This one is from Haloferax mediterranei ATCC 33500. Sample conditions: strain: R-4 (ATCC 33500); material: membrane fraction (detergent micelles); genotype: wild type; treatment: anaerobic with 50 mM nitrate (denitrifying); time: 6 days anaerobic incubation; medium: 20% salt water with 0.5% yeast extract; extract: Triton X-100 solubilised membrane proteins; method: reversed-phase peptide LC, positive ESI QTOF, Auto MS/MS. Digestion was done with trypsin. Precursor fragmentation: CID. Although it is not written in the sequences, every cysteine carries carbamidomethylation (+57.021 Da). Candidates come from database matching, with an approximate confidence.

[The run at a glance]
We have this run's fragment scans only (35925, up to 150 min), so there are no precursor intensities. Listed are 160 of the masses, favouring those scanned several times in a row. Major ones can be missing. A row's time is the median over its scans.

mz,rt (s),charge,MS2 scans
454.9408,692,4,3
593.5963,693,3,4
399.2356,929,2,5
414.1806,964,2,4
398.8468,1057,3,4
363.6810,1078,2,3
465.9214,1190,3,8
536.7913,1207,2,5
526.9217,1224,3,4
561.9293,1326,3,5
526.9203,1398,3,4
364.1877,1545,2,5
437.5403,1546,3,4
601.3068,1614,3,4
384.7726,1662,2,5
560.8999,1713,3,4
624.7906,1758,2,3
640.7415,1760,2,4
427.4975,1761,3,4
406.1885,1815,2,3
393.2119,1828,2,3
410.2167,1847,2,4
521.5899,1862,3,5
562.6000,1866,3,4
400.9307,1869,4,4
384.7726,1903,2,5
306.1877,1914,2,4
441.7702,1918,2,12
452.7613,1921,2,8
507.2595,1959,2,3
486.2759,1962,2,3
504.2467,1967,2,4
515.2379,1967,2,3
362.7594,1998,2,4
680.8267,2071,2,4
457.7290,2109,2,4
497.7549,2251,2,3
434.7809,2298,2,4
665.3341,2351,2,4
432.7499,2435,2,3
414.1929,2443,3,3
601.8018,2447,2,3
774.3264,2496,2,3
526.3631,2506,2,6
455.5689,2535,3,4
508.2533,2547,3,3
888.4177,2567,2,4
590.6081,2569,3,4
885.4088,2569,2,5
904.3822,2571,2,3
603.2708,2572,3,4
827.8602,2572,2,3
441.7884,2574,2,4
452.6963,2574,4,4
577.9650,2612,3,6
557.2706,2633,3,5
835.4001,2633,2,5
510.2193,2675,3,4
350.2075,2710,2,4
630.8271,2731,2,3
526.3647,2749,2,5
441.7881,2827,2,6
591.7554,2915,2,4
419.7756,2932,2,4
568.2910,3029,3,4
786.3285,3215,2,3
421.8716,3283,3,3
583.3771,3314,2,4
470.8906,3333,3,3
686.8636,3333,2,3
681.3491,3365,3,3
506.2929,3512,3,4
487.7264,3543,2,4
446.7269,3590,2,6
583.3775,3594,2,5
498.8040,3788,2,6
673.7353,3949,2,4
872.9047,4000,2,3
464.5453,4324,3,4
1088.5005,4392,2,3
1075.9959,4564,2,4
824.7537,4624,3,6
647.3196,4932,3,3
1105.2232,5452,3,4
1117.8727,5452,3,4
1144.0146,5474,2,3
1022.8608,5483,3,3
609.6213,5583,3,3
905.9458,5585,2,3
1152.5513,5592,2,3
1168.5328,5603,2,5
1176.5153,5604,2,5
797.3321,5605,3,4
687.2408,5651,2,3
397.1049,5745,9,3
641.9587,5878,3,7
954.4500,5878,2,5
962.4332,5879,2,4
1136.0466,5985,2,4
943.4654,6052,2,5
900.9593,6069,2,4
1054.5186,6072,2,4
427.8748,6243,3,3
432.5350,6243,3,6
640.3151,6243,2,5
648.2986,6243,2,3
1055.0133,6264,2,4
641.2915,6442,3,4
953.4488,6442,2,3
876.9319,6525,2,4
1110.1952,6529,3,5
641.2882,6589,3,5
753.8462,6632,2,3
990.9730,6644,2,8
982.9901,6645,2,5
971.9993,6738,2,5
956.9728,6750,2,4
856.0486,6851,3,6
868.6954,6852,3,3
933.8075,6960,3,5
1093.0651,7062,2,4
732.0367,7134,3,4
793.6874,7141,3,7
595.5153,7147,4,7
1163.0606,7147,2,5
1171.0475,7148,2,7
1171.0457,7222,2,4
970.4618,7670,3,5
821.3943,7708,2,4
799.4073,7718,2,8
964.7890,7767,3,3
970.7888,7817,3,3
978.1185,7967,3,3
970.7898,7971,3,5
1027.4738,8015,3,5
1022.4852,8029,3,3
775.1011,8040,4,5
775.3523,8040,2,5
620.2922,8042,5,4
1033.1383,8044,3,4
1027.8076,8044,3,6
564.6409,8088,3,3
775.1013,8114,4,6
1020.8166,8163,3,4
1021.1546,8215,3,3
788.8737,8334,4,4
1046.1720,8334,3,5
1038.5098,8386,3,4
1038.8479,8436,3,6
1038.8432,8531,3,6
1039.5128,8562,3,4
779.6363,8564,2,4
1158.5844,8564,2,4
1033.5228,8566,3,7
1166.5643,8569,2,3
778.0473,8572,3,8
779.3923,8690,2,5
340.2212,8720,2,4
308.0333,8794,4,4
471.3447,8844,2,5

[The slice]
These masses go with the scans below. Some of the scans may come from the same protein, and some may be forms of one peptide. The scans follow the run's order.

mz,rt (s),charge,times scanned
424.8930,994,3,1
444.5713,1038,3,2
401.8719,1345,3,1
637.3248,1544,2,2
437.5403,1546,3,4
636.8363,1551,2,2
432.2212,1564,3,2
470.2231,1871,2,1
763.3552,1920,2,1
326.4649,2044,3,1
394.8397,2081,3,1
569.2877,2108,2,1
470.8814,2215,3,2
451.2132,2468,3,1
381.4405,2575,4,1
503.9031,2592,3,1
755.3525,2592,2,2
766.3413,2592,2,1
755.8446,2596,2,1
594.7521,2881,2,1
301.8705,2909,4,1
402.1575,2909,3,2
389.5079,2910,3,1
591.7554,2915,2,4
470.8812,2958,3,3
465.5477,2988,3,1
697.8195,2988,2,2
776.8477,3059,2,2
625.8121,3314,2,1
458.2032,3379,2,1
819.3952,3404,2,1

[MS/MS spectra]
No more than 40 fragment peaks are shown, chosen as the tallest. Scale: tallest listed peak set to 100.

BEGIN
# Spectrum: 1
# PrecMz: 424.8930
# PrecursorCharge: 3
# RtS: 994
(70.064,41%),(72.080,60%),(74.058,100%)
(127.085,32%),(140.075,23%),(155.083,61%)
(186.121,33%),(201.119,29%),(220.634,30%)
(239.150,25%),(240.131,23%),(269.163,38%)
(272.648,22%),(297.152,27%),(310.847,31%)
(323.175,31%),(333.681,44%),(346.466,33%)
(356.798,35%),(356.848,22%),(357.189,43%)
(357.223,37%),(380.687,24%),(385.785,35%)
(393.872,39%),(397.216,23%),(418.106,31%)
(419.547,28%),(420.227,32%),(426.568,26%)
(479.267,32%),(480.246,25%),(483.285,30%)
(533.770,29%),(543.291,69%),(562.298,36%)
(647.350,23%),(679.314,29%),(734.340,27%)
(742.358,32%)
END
Peak annotations:
543.291  y5-H2O+
155.083  b2+
72.080  Imm-V
70.064  Imm-P
269.163  a4+
357.223  y3-H2O+
127.085  a2+
479.267  b6-H2O+
297.152  b4+
480.246  y9-NH3++
Proposed peptide: GPAATVNTGETVR - 0.60

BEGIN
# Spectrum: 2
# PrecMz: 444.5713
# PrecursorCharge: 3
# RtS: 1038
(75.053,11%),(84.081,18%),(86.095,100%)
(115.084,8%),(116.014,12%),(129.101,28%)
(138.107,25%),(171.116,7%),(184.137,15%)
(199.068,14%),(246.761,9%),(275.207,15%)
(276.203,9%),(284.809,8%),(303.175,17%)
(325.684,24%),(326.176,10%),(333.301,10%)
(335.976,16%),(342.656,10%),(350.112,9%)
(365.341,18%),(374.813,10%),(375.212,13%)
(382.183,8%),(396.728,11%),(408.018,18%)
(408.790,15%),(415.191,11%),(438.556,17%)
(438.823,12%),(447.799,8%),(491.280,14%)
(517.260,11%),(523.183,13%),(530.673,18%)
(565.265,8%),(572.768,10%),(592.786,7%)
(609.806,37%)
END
Peak annotations:
86.095  Imm-L/I
609.806  y10++
129.101  y1-H2O+
138.107  y2++
84.081  Imm-K-NH3
275.207  y2+
491.280  y4+
375.212  y6-H2O++
517.260  y8++
565.265  b5+
Proposed peptide: IGQHELYTDKK - 0.99

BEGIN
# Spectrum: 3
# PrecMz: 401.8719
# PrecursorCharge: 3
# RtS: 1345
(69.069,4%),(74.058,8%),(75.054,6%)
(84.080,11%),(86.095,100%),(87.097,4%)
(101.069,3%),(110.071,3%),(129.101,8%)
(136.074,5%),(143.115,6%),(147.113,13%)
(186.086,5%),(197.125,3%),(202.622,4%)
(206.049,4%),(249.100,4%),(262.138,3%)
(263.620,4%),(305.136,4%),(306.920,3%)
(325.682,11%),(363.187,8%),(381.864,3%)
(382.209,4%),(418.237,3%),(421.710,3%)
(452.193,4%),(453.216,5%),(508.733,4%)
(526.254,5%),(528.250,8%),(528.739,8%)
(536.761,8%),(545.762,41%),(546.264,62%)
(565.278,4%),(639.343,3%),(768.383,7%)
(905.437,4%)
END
Relative to scan 2, the neutral mass is about 128.10 Da lighter. Shared peaks include scan 2's b5+. Shifted by that mass, divided by the ion's charge: that scan's y2+ to 147.113 (y1+ here), y4+ to 363.187 (y3+ here), y8++ to 453.216 (y7++ here), y10++ to 545.762 (y9++ here).
Peak annotations:
86.095  Imm-L/I
545.762  y9++
147.113  y1+
84.080  Imm-K-NH3
129.101  y1-H2O+
363.187  y3+
536.761  y9-H2O++
768.383  y6+
136.074  Imm-Y
526.254  y4+
186.086  int GQ
453.216  y7++
452.193  int GQHE
87.097  Imm-L/I 13C
905.437  y7+
565.278  b5+
508.733  y8-NH3++
262.138  y2+
110.071  Imm-H
639.343  y5+
Proposed peptide: IGQHELYTDK - 0.99

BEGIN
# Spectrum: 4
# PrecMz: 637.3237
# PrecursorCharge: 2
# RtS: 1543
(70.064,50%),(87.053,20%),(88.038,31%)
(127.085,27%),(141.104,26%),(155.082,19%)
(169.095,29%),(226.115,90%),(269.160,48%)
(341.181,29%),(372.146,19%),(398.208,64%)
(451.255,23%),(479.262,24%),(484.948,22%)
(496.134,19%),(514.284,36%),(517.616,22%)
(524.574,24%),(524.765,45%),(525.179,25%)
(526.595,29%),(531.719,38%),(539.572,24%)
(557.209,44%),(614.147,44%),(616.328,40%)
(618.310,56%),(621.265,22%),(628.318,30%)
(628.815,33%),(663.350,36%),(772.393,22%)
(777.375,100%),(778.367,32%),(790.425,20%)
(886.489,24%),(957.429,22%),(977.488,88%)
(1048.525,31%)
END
Peak annotations:
777.375  y7+
226.115  b3+
977.488  y9+
398.208  b5+
70.064  Imm-P
524.765  y10++
628.815  p-NH3++
1048.525  y10+
628.318  p-H2O++
169.095  int PA
341.181  int PAAT
127.085  a2+
479.262  b6-H2O+
155.082  b2+
Proposed peptide: GPAATVN(+0.98)TGETVR - 0.35

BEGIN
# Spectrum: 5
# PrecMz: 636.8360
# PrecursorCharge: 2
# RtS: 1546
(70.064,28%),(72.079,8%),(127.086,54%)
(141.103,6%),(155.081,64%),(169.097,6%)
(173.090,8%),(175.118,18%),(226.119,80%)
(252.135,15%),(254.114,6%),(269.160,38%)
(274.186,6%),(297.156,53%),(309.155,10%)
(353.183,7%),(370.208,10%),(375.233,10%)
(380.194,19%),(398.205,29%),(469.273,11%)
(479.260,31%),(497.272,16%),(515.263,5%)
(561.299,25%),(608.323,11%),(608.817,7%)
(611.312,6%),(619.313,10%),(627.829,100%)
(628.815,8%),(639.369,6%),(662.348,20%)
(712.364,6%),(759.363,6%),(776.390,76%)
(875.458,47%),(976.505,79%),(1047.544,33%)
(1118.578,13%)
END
Peak annotations:
627.829  p-H2O++
226.119  b3+
976.505  y9+
776.390  y7+
155.081  b2+
127.086  a2+
297.156  b4+
875.458  y8+
269.160  a4+
1047.544  y10+
479.260  b6-H2O+
398.205  b5+
70.064  Imm-P
561.299  y5+
662.348  y6+
380.194  b5-H2O+
175.118  y1+
497.272  b6+
1118.578  y11+
469.273  a6+
608.323  y12++
375.233  y3+
370.208  a5+
72.079  Imm-V
173.090  int AT
759.363  y7-NH3+
611.312  b7+
274.186  y2+
712.364  b8+
141.103  int PA-CO
169.097  int PA
515.263  y10-H2O++
Proposed peptide: GPAATVNTGETVR - 0.99

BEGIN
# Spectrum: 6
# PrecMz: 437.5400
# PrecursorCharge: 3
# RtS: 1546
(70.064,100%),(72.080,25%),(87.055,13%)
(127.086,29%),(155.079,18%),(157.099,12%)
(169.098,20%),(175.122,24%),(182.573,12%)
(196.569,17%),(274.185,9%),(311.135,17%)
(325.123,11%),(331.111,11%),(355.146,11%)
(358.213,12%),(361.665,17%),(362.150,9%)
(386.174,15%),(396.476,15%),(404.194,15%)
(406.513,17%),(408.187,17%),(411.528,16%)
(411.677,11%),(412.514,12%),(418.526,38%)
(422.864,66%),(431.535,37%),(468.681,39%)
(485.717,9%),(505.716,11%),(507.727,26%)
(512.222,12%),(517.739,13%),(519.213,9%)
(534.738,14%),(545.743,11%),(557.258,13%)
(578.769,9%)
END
Peak annotations: none made
Proposed peptide: unknown

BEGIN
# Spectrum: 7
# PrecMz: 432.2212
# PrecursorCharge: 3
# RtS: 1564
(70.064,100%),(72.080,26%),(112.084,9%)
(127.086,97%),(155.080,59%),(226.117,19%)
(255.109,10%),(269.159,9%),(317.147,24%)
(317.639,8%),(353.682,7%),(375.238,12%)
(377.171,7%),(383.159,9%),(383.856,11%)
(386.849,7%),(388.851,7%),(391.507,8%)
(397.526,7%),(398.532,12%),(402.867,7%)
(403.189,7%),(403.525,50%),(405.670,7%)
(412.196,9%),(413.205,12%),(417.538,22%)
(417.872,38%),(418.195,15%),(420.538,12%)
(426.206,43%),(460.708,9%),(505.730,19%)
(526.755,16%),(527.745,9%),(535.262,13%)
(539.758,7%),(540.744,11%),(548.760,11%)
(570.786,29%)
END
Peak annotations: none made
Proposed peptide: no confident match

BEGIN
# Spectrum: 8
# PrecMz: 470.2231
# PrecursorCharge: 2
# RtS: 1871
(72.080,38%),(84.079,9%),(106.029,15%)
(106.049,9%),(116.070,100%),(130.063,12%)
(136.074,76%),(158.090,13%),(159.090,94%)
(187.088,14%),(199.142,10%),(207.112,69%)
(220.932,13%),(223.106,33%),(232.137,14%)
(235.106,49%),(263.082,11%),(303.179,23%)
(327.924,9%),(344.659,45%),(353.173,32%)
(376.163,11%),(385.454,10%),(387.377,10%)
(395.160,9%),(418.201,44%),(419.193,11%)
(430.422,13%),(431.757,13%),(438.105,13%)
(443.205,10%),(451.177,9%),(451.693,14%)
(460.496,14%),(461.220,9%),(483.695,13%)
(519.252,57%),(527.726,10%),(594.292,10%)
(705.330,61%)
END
Peak annotations:
159.090  Imm-W
136.074  Imm-Y
207.112  a2+
705.330  y6+
519.252  y5+
235.106  b2+
344.659  y6-NH3++
418.201  y4+
353.173  y6++
303.179  y3+
232.137  y2+
158.090  y1-NH3+
461.220  p-H2O++
Proposed peptide: YAWTDAGR - 0.99

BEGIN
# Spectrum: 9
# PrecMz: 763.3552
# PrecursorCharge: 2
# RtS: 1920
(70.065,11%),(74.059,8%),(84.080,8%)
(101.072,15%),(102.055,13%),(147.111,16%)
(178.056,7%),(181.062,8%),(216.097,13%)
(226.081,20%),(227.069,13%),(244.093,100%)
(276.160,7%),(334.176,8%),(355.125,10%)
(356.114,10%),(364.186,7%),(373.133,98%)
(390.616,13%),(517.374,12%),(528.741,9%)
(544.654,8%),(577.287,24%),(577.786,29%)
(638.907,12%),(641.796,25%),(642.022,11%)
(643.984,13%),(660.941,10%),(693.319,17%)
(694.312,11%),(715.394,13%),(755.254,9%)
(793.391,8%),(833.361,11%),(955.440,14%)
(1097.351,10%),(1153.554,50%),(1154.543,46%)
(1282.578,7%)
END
Peak annotations:
244.093  b2+
373.133  b3+
1153.554  y10+
577.786  y10++ 13C
641.796  y11++
577.287  y10++
226.081  b2-H2O+
693.319  y6+
147.111  y1+
955.440  y8+
227.069  b2-NH3+
216.097  a2+
102.055  Imm-E
833.361  b7+
70.065  Imm-P
355.125  b3-H2O+
356.114  b3-NH3+
74.059  Imm-T
84.080  Imm-K-NH3
276.160  y2+
1282.578  y11+
364.186  int TYV
Proposed peptide: NEEPTYVVM(+15.99)NGEK - 0.90

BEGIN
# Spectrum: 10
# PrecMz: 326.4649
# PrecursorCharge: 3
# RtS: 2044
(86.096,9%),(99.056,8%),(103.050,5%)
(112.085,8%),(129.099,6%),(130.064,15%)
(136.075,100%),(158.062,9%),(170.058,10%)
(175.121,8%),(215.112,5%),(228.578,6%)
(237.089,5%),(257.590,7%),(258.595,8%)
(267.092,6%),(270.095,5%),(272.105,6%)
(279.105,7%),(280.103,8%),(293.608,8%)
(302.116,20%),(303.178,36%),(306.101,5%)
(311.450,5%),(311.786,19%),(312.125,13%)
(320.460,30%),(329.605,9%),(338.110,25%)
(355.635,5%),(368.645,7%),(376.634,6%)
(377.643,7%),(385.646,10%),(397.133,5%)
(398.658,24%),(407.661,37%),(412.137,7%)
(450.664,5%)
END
Peak annotations:
136.075  Imm-Y
407.661  y7++
303.178  y3+
320.460  p-H2O+++
398.658  y7-H2O++
175.121  y1+
279.105  y5++
228.578  y4++
215.112  y2-NH3+
270.095  y5-H2O++
Proposed peptide: YAWTDAGR and a calcium ion in place of two protons (+37.947 Da), position not fixed by the fragments - 0.90

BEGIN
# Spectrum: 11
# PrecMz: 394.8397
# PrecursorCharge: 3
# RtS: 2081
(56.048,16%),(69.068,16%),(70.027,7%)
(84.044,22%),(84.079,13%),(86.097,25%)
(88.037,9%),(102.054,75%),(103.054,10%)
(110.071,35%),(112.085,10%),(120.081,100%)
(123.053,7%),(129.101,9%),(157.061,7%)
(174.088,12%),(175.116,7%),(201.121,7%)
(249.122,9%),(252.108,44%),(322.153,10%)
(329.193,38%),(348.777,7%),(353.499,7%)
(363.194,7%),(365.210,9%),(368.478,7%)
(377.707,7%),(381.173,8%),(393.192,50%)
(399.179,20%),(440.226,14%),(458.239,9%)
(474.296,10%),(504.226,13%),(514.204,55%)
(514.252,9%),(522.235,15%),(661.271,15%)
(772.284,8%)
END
Peak annotations:
120.081  Imm-F
102.054  Imm-E
514.204  b4+
393.192  y3+
252.108  b2+
329.193  y3-CH4SO+
110.071  Imm-H
84.044  Imm-E-H2O
399.179  b3+
661.271  b5+
522.235  y4+
504.226  y4-H2O+
322.153  y2+
112.085  Imm-R-NH3
381.173  b3-H2O+
175.116  y1+
Proposed peptide: HNFDFEAM(+15.99)R - 0.99

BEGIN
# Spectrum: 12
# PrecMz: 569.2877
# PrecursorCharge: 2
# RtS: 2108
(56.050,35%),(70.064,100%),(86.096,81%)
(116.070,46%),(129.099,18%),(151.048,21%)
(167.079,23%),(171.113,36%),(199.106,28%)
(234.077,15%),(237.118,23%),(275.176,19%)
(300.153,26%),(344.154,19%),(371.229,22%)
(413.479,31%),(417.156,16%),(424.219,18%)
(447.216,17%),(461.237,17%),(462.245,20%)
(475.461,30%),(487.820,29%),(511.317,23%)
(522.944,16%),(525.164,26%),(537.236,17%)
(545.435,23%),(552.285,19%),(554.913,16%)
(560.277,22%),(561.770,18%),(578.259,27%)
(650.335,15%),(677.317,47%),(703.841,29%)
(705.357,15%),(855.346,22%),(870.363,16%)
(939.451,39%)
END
Peak annotations:
70.064  Imm-P
677.317  y6+
939.451  y8+
171.113  a2+
199.106  b2+
578.259  y5+
560.277  p-H2O++
344.154  b3-H2O+
447.216  y4+
461.237  b4+
Proposed peptide: PTYVVMNGEK - 0.65

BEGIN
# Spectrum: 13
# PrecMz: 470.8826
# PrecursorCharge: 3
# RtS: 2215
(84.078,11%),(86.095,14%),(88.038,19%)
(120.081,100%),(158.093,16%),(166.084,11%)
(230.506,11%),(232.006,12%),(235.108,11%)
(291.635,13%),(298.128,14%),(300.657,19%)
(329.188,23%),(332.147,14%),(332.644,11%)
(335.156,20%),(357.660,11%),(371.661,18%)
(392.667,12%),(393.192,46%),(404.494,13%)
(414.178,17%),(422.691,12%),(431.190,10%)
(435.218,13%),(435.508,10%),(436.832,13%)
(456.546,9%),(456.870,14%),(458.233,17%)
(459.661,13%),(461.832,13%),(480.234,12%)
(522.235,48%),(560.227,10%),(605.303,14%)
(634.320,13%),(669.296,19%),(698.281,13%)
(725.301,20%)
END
Relative to scan 11, this peptide measures about 228.13 Da heavier. The peaks in common include scan 11's y3+ and y4+. Moved by the same mass: scan 11's b2+ to 480.234 (b4+ here).
Peak annotations:
120.081  Imm-F
522.235  y4+
393.192  y3+
725.301  b6-NH3+
335.156  y5++
669.296  y5+
371.661  b6++
458.233  y4-CH4SO+
158.093  y1-NH3+
605.303  y5-CH4SO+
392.667  y6++
480.234  b4+
Proposed peptide: GK(+43.01)HNFDFEAM(+15.99)R - 0.60; (+43.01)-GKHNFDFEAM(+15.99)R - 0.25
Too few site-determining ions to place the modification firmly.

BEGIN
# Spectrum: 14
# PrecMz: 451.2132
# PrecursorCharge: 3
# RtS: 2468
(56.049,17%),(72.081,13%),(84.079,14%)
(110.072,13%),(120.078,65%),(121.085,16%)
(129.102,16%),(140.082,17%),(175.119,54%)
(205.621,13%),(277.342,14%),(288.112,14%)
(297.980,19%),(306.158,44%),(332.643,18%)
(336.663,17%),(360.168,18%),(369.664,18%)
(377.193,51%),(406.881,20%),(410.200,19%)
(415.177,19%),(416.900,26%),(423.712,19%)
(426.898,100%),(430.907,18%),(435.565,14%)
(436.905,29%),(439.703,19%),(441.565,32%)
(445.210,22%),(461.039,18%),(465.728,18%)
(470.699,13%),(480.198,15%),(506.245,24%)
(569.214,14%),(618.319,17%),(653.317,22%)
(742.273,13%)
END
Peak annotations:
120.078  Imm-F
175.119  y1+
377.193  y3+
306.158  y2+
506.245  y4+
653.317  y5+
445.210  p-H2O+++
415.177  b7-NH3++
360.168  y3-NH3+
84.079  Imm-K-NH3
110.072  Imm-H
Proposed peptide: GKHNFDFEAMR - 0.99

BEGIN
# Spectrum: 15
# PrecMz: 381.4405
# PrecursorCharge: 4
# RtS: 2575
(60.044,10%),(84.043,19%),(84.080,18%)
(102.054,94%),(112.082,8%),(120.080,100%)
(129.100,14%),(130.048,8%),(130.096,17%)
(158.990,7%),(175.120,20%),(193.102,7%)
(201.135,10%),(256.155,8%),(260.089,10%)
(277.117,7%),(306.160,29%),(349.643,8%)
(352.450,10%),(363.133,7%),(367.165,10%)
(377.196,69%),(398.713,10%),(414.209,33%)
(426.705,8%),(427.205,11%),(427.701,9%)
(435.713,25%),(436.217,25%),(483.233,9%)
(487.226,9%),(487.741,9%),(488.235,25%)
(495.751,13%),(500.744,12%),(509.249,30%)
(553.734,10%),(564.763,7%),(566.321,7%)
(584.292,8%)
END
Peak annotations:
120.080  Imm-F
102.054  Imm-E
377.196  y3+
509.249  b8++
306.160  y2+
436.217  b7++ 13C
488.235  y4-H2O+
435.713  b7++
175.120  y1+
84.080  Imm-K-NH3
427.205  b7-NH3++
426.705  b7-H2O++
277.117  int FE
564.763  b9-H2O++
Proposed peptide: KGK(+43.01)HNFDFEAMR - 0.20; K(+43.01)GKHNFDFEAMR - 0.15
Too few site-determining ions to place the modification firmly.

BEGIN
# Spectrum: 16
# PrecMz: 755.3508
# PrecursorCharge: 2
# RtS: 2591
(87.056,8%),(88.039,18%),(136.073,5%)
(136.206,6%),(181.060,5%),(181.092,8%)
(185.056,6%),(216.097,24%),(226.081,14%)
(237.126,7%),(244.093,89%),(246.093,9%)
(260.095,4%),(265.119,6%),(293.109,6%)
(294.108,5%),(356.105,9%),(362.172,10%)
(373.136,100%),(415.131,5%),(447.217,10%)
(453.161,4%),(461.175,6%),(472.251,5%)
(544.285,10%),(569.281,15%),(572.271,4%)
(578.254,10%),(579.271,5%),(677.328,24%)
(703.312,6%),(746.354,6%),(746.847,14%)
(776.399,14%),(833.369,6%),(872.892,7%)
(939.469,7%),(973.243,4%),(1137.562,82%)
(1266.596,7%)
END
Relative to scan 9, this peptide measures about 16.01 Da lighter. Shared peaks include scan 9's b2+, b3+ and b7+. Shifted by that mass, divided by the ion's charge: that scan's y10+ to 1137.562, y10++ to 569.281, y11+ to 1266.596.
Peak annotations:
373.136  b3+
244.093  b2+
1137.562  y10+
216.097  a2+
677.328  y6+
569.281  y10++
226.081  b2-H2O+
776.399  y7+
746.847  p-NH3++
362.172  int PTY
578.254  y5+
447.217  y4+
246.093  int MN
356.105  b3-NH3+
87.056  a1+
939.469  y8+
1266.596  y11+
746.354  p-H2O++
833.369  b7+
265.119  int TY
136.073  Imm-Y
453.161  b4-NH3+
Proposed peptide: NEEPTYVVMNGEK - 0.99

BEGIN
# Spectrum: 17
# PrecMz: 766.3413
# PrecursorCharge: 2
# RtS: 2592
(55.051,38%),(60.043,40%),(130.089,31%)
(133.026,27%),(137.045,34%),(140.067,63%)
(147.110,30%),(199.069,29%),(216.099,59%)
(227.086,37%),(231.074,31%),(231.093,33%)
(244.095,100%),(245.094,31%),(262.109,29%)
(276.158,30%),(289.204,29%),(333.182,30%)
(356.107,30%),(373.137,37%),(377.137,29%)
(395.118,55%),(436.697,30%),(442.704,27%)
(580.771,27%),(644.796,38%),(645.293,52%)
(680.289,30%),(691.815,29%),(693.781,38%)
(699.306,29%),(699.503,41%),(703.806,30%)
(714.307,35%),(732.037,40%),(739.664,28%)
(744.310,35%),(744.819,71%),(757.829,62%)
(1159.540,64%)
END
Peak annotations: none made
Proposed peptide: none found

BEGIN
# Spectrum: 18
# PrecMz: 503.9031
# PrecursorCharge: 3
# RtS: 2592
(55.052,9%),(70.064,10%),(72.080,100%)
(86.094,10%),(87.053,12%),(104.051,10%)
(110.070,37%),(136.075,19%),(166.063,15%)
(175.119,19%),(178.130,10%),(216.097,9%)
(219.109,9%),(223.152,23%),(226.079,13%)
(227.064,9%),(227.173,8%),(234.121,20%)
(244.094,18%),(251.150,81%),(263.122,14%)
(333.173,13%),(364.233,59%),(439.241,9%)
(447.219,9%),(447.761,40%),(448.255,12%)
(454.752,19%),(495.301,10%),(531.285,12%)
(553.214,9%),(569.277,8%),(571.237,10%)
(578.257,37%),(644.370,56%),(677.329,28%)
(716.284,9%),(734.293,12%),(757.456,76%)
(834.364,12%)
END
Same neutral mass as scan 16, in a different charge state and at about the same time. Shared peaks include scan 16's b2+, y4+, y5+, y6+ and y10++.
Peak annotations:
72.080  Imm-V
578.257  y5+
677.329  y6+
136.075  Imm-Y
244.094  b2+
333.173  y3+
226.079  b2-H2O+
734.293  b6+
104.051  Imm-M
70.064  Imm-P
571.237  b5+
447.219  y4+
716.284  b6-H2O+
227.064  b2-NH3+
216.097  a2+
569.277  y10++
Proposed peptide: NEEPTYVVMNGEK - 0.99
Another precursor seems to contribute: LHILEVQR (2+), giving y1+ 175.119, b2+ 251.150, b3+ 364.233, y4+ 531.285, y5+ 644.370, y6+ 757.456

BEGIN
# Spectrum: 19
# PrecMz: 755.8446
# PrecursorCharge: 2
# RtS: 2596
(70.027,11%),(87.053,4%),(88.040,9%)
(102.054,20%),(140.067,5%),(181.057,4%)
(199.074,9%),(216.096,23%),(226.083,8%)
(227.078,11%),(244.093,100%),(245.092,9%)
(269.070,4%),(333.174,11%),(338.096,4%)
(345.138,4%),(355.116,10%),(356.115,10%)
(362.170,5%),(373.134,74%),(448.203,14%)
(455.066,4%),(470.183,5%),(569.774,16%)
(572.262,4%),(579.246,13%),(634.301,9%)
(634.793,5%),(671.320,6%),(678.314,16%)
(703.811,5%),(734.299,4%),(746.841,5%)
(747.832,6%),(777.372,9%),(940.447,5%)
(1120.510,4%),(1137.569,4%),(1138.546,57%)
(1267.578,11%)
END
Against scan 18, the neutral mass is about 0.99 Da heavier. Shared peaks include scan 18's b2+, b6+ and y3+. Moved by the same mass, divided by the ion's charge: scan 18's y4+ to 448.203, y5+ to 579.246, y6+ to 678.314, y10++ to 569.774.
Peak annotations:
244.093  b2+
373.134  b3+
1138.546  y10+
216.096  a2+
102.054  Imm-E
569.774  y10++
678.314  y6+
448.203  y4+
579.246  y5+
333.174  y3+
1267.578  y11+
356.115  b3-NH3+
634.301  y11++
777.372  y7+
226.083  b2-H2O+
940.447  y8+
470.183  b4+
746.841  p-H2O++
362.170  int PTY
345.138  a3+
734.299  b6+
Proposed peptide: NEEPTYVVMN(+0.98)GEK - 0.99

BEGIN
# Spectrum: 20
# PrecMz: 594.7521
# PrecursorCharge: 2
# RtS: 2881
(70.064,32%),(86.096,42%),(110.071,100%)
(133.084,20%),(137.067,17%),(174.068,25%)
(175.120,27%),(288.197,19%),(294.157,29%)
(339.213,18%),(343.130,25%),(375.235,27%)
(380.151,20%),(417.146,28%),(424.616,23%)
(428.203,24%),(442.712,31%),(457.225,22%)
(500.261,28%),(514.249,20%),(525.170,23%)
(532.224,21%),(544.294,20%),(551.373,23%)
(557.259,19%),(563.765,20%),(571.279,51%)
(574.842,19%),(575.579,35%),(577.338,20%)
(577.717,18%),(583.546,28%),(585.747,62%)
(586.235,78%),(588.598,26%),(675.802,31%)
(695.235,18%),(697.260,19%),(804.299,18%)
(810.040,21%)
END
Peak annotations: none made
Proposed peptide: unassigned

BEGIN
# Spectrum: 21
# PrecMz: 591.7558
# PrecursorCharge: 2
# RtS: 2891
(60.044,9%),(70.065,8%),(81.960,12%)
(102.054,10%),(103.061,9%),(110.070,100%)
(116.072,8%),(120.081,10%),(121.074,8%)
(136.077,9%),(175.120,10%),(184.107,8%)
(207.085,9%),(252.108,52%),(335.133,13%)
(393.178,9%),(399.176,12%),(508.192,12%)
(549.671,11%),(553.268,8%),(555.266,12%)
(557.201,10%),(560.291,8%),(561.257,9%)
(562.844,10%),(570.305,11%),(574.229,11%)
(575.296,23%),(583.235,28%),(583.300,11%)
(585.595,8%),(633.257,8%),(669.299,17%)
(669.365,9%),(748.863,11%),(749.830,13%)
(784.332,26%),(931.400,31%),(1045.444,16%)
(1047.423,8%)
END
Same neutral mass as scan 11, at another charge, but 14 min later. Recurring here: scan 11's b2+, b3+ and y1+.
Peak annotations:
110.070  Imm-H
252.108  b2+
931.400  y7+
784.332  y6+
669.299  y5+
1045.444  y8+
399.176  b3+
120.081  Imm-F
175.120  y1+
102.054  Imm-E
Proposed peptide: HNFDFEAM(+15.99)R - 0.99

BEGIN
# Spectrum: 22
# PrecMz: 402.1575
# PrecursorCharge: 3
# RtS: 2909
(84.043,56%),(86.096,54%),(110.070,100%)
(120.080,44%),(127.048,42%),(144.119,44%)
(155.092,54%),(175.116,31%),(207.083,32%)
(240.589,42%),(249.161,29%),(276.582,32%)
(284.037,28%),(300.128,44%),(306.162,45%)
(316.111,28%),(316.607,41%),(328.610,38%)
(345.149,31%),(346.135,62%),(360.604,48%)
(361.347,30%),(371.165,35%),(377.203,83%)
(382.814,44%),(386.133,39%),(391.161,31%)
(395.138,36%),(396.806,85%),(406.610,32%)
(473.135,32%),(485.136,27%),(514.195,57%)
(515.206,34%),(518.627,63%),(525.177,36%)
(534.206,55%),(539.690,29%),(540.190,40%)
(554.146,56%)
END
Relative to scan 14, this peptide measures about 147.17 Da lighter. Shared peaks include scan 14's y1+, y2+ and y3+.
Peak annotations:
110.070  Imm-H
377.203  y3+
346.135  y5++
514.195  b4+
534.206  y8++
306.162  y2+
120.080  Imm-F
395.138  y6-NH3++
175.116  y1+
Proposed peptide: HNFDFEAMR with a calcium ion in place of two protons (+37.947 Da) (unlocalised) - 0.90

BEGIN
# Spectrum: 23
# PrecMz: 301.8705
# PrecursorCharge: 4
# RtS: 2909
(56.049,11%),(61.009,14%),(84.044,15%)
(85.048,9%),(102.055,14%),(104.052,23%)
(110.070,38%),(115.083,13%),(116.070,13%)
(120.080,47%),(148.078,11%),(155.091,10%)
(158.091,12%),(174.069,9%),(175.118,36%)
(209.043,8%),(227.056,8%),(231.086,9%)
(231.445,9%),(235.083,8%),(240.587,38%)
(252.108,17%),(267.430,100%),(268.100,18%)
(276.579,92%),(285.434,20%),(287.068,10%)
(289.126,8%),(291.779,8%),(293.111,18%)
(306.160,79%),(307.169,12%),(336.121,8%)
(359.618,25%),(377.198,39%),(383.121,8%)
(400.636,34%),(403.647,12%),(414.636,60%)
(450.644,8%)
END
Same neutral mass as scan 22, at another charge and at about the same time. A modification may sit on another residue here, which would move the fragments between the two sites. Shared peaks include that scan's y1+, y2+ and y3+.
Peak annotations:
276.579  b4++
306.160  y2+
414.636  b6++
120.080  Imm-F
377.198  y3+
110.070  Imm-H
175.118  y1+
104.052  Imm-M
252.108  b2+
84.044  Imm-E-H2O
102.055  Imm-E
158.091  y1-NH3+
403.647  y6++
235.083  b2-NH3+
Proposed peptide: HNFDFEAMR and a calcium ion in place of two protons (+37.947 Da), position not fixed by the fragments - 0.90

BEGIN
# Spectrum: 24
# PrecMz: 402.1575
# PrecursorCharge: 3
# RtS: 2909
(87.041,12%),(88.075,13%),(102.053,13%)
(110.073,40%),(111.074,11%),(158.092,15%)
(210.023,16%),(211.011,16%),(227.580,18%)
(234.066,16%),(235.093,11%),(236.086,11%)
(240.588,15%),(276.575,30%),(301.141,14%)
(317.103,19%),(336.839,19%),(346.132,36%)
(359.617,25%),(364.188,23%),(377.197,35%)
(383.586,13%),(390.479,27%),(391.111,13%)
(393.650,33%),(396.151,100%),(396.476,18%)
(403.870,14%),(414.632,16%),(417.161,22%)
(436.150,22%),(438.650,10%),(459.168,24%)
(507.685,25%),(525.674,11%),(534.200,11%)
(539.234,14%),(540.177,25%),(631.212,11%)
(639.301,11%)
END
Peak annotations: none made
Proposed peptide: not identified

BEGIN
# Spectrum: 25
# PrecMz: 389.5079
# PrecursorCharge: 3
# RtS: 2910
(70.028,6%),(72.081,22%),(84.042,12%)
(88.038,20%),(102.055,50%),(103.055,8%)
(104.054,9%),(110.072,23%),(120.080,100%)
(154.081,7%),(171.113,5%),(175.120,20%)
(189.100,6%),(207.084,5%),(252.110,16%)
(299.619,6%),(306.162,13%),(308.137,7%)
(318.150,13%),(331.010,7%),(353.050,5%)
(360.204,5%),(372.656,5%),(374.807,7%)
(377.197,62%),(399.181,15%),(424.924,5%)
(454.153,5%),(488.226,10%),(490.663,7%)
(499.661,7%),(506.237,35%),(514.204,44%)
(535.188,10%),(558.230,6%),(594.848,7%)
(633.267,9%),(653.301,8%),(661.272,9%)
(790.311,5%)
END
Against scan 21, this peptide measures about 16.00 Da lighter. The peaks in common include scan 21's b2+, b3+ and y1+. Moved by the same mass: scan 21's y5+ to 653.301.
Peak annotations:
120.080  Imm-F
377.197  y3+
102.055  Imm-E
514.204  b4+
506.237  y4+
110.072  Imm-H
175.120  y1+
88.038  Imm-D
252.110  b2+
399.181  b3+
306.162  y2+
318.150  y5-H2O++
488.226  y4-H2O+
104.054  Imm-M
661.272  b5+
653.301  y5+
189.100  y3++
790.311  b6+
Proposed peptide: HNFDFEAMR - 0.99

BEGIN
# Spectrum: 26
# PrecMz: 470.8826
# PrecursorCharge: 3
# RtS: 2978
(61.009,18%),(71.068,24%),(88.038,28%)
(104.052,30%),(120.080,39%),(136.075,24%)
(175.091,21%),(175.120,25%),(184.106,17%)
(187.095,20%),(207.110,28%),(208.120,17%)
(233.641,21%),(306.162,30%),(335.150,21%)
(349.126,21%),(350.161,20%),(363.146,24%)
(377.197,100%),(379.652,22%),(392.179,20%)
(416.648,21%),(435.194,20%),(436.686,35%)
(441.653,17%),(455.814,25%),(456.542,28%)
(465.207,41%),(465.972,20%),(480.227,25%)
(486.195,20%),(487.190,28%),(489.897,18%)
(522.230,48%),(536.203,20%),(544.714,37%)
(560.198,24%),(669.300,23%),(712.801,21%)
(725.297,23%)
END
Peak annotations: none made
Proposed peptide: unidentified

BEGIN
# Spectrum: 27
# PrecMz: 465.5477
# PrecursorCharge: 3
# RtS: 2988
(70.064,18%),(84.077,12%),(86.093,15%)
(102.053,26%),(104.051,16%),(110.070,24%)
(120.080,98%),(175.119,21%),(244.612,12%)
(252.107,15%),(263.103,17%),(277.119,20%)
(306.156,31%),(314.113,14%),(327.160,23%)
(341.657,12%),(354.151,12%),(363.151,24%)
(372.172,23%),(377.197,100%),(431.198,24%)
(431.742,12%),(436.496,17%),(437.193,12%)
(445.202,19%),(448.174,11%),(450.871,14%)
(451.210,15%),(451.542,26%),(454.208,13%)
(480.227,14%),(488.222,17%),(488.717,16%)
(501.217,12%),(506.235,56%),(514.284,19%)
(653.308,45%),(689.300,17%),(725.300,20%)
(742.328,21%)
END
Compared with scan 14, this peptide measures about 43.00 Da heavier. Recurring here: scan 14's y1+, y2+, y3+, y4+ and y5+.
Peak annotations:
377.197  y3+
120.080  Imm-F
506.235  y4+
653.308  y5+
306.156  y2+
363.151  b6-NH3++
110.070  Imm-H
327.160  y5++
742.328  b6+
175.119  y1+
277.119  int FE
725.300  b6-NH3+
445.202  b7++
263.103  int FD
480.227  b4+
Proposed peptide: GK(+43.01)HNFDFEAMR - 0.50; (+43.01)-GKHNFDFEAMR - 0.35
Too few site-determining ions to place the modification firmly.

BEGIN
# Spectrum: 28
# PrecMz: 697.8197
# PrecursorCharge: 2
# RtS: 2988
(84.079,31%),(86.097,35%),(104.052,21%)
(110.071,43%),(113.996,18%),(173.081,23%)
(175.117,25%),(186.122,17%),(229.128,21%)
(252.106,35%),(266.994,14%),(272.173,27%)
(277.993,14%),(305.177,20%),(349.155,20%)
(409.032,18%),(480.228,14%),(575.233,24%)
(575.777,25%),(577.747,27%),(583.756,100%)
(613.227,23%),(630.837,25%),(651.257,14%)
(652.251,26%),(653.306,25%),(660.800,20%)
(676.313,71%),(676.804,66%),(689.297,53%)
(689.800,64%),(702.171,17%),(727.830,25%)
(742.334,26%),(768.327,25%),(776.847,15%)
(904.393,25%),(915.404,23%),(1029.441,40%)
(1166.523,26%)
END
Against scan 25, this peptide measures about 228.12 Da heavier. Recurring here: scan 25's y1+ and y5+. Shifted by that mass: that scan's b2+ to 480.228 (b4+ here), b4+ to 742.334 (b6+ here).
Peak annotations:
583.756  y9++
689.800  p-NH3++ 13C
689.297  p-NH3++
110.071  Imm-H
1029.441  y8+
252.106  int HN
742.334  b6+
1166.523  y9+
175.117  y1+
653.306  y5+
768.327  y6+
575.233  y9-NH3++
915.404  y7+
229.128  b2+
104.052  Imm-M
660.800  y10-NH3++
349.155  b3-NH3+
480.228  b4+
Proposed peptide: GK(+43.01)HNFDFEAMR - 0.75; (+43.01)-GKHNFDFEAMR - 0.10
Too few site-determining ions to place the modification firmly.

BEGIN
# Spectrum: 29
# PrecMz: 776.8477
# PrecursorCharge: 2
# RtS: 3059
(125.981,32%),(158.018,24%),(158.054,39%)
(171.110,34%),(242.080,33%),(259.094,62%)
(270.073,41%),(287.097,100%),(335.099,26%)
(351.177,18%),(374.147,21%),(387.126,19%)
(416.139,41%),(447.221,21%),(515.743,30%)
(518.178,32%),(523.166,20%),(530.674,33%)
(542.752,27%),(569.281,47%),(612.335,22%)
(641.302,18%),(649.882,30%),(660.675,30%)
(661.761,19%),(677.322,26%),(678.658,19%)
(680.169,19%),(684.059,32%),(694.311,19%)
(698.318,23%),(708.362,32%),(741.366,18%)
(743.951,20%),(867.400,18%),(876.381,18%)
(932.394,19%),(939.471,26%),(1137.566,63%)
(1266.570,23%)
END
Relative to scan 18, the neutral mass is about 42.99 Da heavier. The peaks in common include scan 18's y4+, y6+ and y10++.
Peak annotations:
287.097  b2+
1137.566  y10+
569.281  y10++
416.139  b3+
270.073  b2-NH3+
158.054  b1+
677.322  y6+
939.471  y8+
698.318  y12++
447.221  y4+
876.381  b7+
Proposed peptide: (+43.01)-NEEPTYVVMNGEK - 0.85

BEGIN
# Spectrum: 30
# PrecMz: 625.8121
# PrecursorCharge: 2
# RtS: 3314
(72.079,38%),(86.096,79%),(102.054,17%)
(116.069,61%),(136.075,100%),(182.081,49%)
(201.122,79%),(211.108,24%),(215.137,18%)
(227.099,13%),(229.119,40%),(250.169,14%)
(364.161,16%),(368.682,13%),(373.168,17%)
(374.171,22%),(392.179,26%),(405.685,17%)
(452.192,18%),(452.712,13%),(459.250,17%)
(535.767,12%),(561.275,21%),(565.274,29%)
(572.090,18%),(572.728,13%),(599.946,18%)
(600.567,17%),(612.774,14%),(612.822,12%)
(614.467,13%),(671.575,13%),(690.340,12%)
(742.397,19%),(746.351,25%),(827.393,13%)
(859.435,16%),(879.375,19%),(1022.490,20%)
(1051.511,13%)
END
Peak annotations:
136.075  Imm-Y
201.122  a2+
86.096  Imm-L/I
182.081  y1+
229.119  b2+
72.079  Imm-V
392.179  b3+
746.351  y6+
211.108  b2-H2O+
374.171  b3-H2O+
561.275  y4+
1022.490  y8+
452.192  int GQHE
102.054  a1+
405.685  b7-NH3++
859.435  y7+
1051.511  b9-H2O+
827.393  b7+
690.340  b6+
Proposed peptide: EVYIGQHELY - 0.90

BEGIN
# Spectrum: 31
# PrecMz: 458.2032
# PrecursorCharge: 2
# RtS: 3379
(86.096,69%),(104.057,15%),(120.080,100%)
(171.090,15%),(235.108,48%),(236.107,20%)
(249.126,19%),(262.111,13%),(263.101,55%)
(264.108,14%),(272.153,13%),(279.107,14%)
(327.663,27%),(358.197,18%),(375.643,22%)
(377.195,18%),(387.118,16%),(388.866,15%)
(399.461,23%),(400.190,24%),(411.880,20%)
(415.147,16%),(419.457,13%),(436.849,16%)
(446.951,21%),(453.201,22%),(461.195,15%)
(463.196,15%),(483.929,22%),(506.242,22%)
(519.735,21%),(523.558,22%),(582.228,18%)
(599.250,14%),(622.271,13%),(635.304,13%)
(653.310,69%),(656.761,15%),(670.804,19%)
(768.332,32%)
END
Against scan 25, the neutral mass is about 251.11 Da lighter. The peaks in common include that scan's y3+, y4+ and y5+. Shifted by that mass: scan 25's b4+ to 263.101 (b2+ here).
Peak annotations:
120.080  Imm-F
653.310  y5+
263.101  b2+
235.108  a2+
768.332  y6+
506.242  y4+
377.195  y3+
635.304  y5-H2O+
Proposed peptide: FDFEAMR - 0.90

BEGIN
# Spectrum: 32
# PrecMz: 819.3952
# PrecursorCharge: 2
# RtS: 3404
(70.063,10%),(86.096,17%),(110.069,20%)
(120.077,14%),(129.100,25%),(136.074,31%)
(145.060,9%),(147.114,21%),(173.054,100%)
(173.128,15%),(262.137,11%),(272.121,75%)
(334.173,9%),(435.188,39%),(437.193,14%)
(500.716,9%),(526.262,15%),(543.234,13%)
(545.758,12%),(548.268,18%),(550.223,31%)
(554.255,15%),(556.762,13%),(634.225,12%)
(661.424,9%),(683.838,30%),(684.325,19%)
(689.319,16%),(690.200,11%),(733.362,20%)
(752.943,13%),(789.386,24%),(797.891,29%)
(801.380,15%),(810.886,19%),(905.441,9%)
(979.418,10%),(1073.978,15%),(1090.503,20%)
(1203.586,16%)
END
Compared with scan 3, the neutral mass is about 434.18 Da heavier. Recurring here: scan 3's y1+, y2+, y7+ and y9++.
Peak annotations:
173.054  b1+
272.121  b2+
435.188  b3+
136.074  Imm-Y
683.838  y11++
129.100  y1-H2O+
147.114  y1+
1090.503  y9+
110.069  Imm-H
733.362  b6+
810.886  p-NH3++
548.268  b4+
86.096  Imm-L/I
1203.586  y10+
556.762  b9++
545.758  y9++
262.137  y2+
905.441  y7+
145.060  a1+
334.173  int YIG
Proposed peptide: (+43.01)-EVYIGQHELYTDK - 0.90

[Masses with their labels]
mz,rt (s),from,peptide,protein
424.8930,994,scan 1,GPAATVNTGETVR (uncertain),"aniA, if the peptide is right"
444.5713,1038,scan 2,IGQHELYTDKK,aniA
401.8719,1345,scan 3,IGQHELYTDK,aniA
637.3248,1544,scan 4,GPAATVN(+0.98)TGETVR (only a guess),"aniA, if the peptide is right"
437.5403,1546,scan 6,unassigned,-
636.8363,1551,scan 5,GPAATVNTGETVR,aniA
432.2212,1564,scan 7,unassigned,-
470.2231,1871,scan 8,YAWTDAGR,aniA
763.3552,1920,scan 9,NEEPTYVVM(+15.99)NGEK,aniA
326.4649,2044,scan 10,"YAWTDAGR, carrying a calcium ion in place of two protons (+37.947 Da) at an undetermined site",aniA
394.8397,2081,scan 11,HNFDFEAM(+15.99)R,aniA
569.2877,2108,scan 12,PTYVVMNGEK (uncertain),"aniA, if the peptide is right"
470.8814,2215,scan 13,GK(+43.01)HNFDFEAM(+15.99)R (site uncertain),aniA
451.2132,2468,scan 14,GKHNFDFEAMR,aniA
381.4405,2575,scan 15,KGK(+43.01)HNFDFEAMR (only a guess),"aniA, if the peptide is right"
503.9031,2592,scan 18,NEEPTYVVMNGEK,aniA
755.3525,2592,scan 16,NEEPTYVVMNGEK,aniA
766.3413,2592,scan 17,unassigned,-
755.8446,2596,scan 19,NEEPTYVVMN(+0.98)GEK,aniA
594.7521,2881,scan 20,unassigned,-
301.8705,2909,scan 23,"HNFDFEAMR plus a calcium ion in place of two protons (+37.947 Da), site not determined",aniA
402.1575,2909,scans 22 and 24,"HNFDFEAMR, carrying a calcium ion in place of two protons (+37.947 Da) at an undetermined site",aniA
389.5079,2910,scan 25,HNFDFEAMR,aniA
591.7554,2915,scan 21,HNFDFEAM(+15.99)R,aniA
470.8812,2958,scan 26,unassigned,-
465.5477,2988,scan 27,GK(+43.01)HNFDFEAMR (site uncertain),aniA
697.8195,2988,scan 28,GK(+43.01)HNFDFEAMR (site uncertain),aniA
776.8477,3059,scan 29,(+43.01)-NEEPTYVVMNGEK,aniA
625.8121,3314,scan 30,EVYIGQHELY,aniA
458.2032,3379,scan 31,FDFEAMR,aniA
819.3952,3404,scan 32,(+43.01)-EVYIGQHELYTDK,aniA

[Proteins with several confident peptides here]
- Scans 2, 3, 5, 8, 9, 10, 11, 13, 14, 16, 18, 19, 21, 22, 23, 25, 27, 28, 29, 30, 31 and 32: 10 peptides of Copper-containing nitrite reductase (aniA, I3R6L2). These scans cover residues 201-214 and 219-263 of its 359 residues. Scans 1, 4, 12 and 15 may belong here too.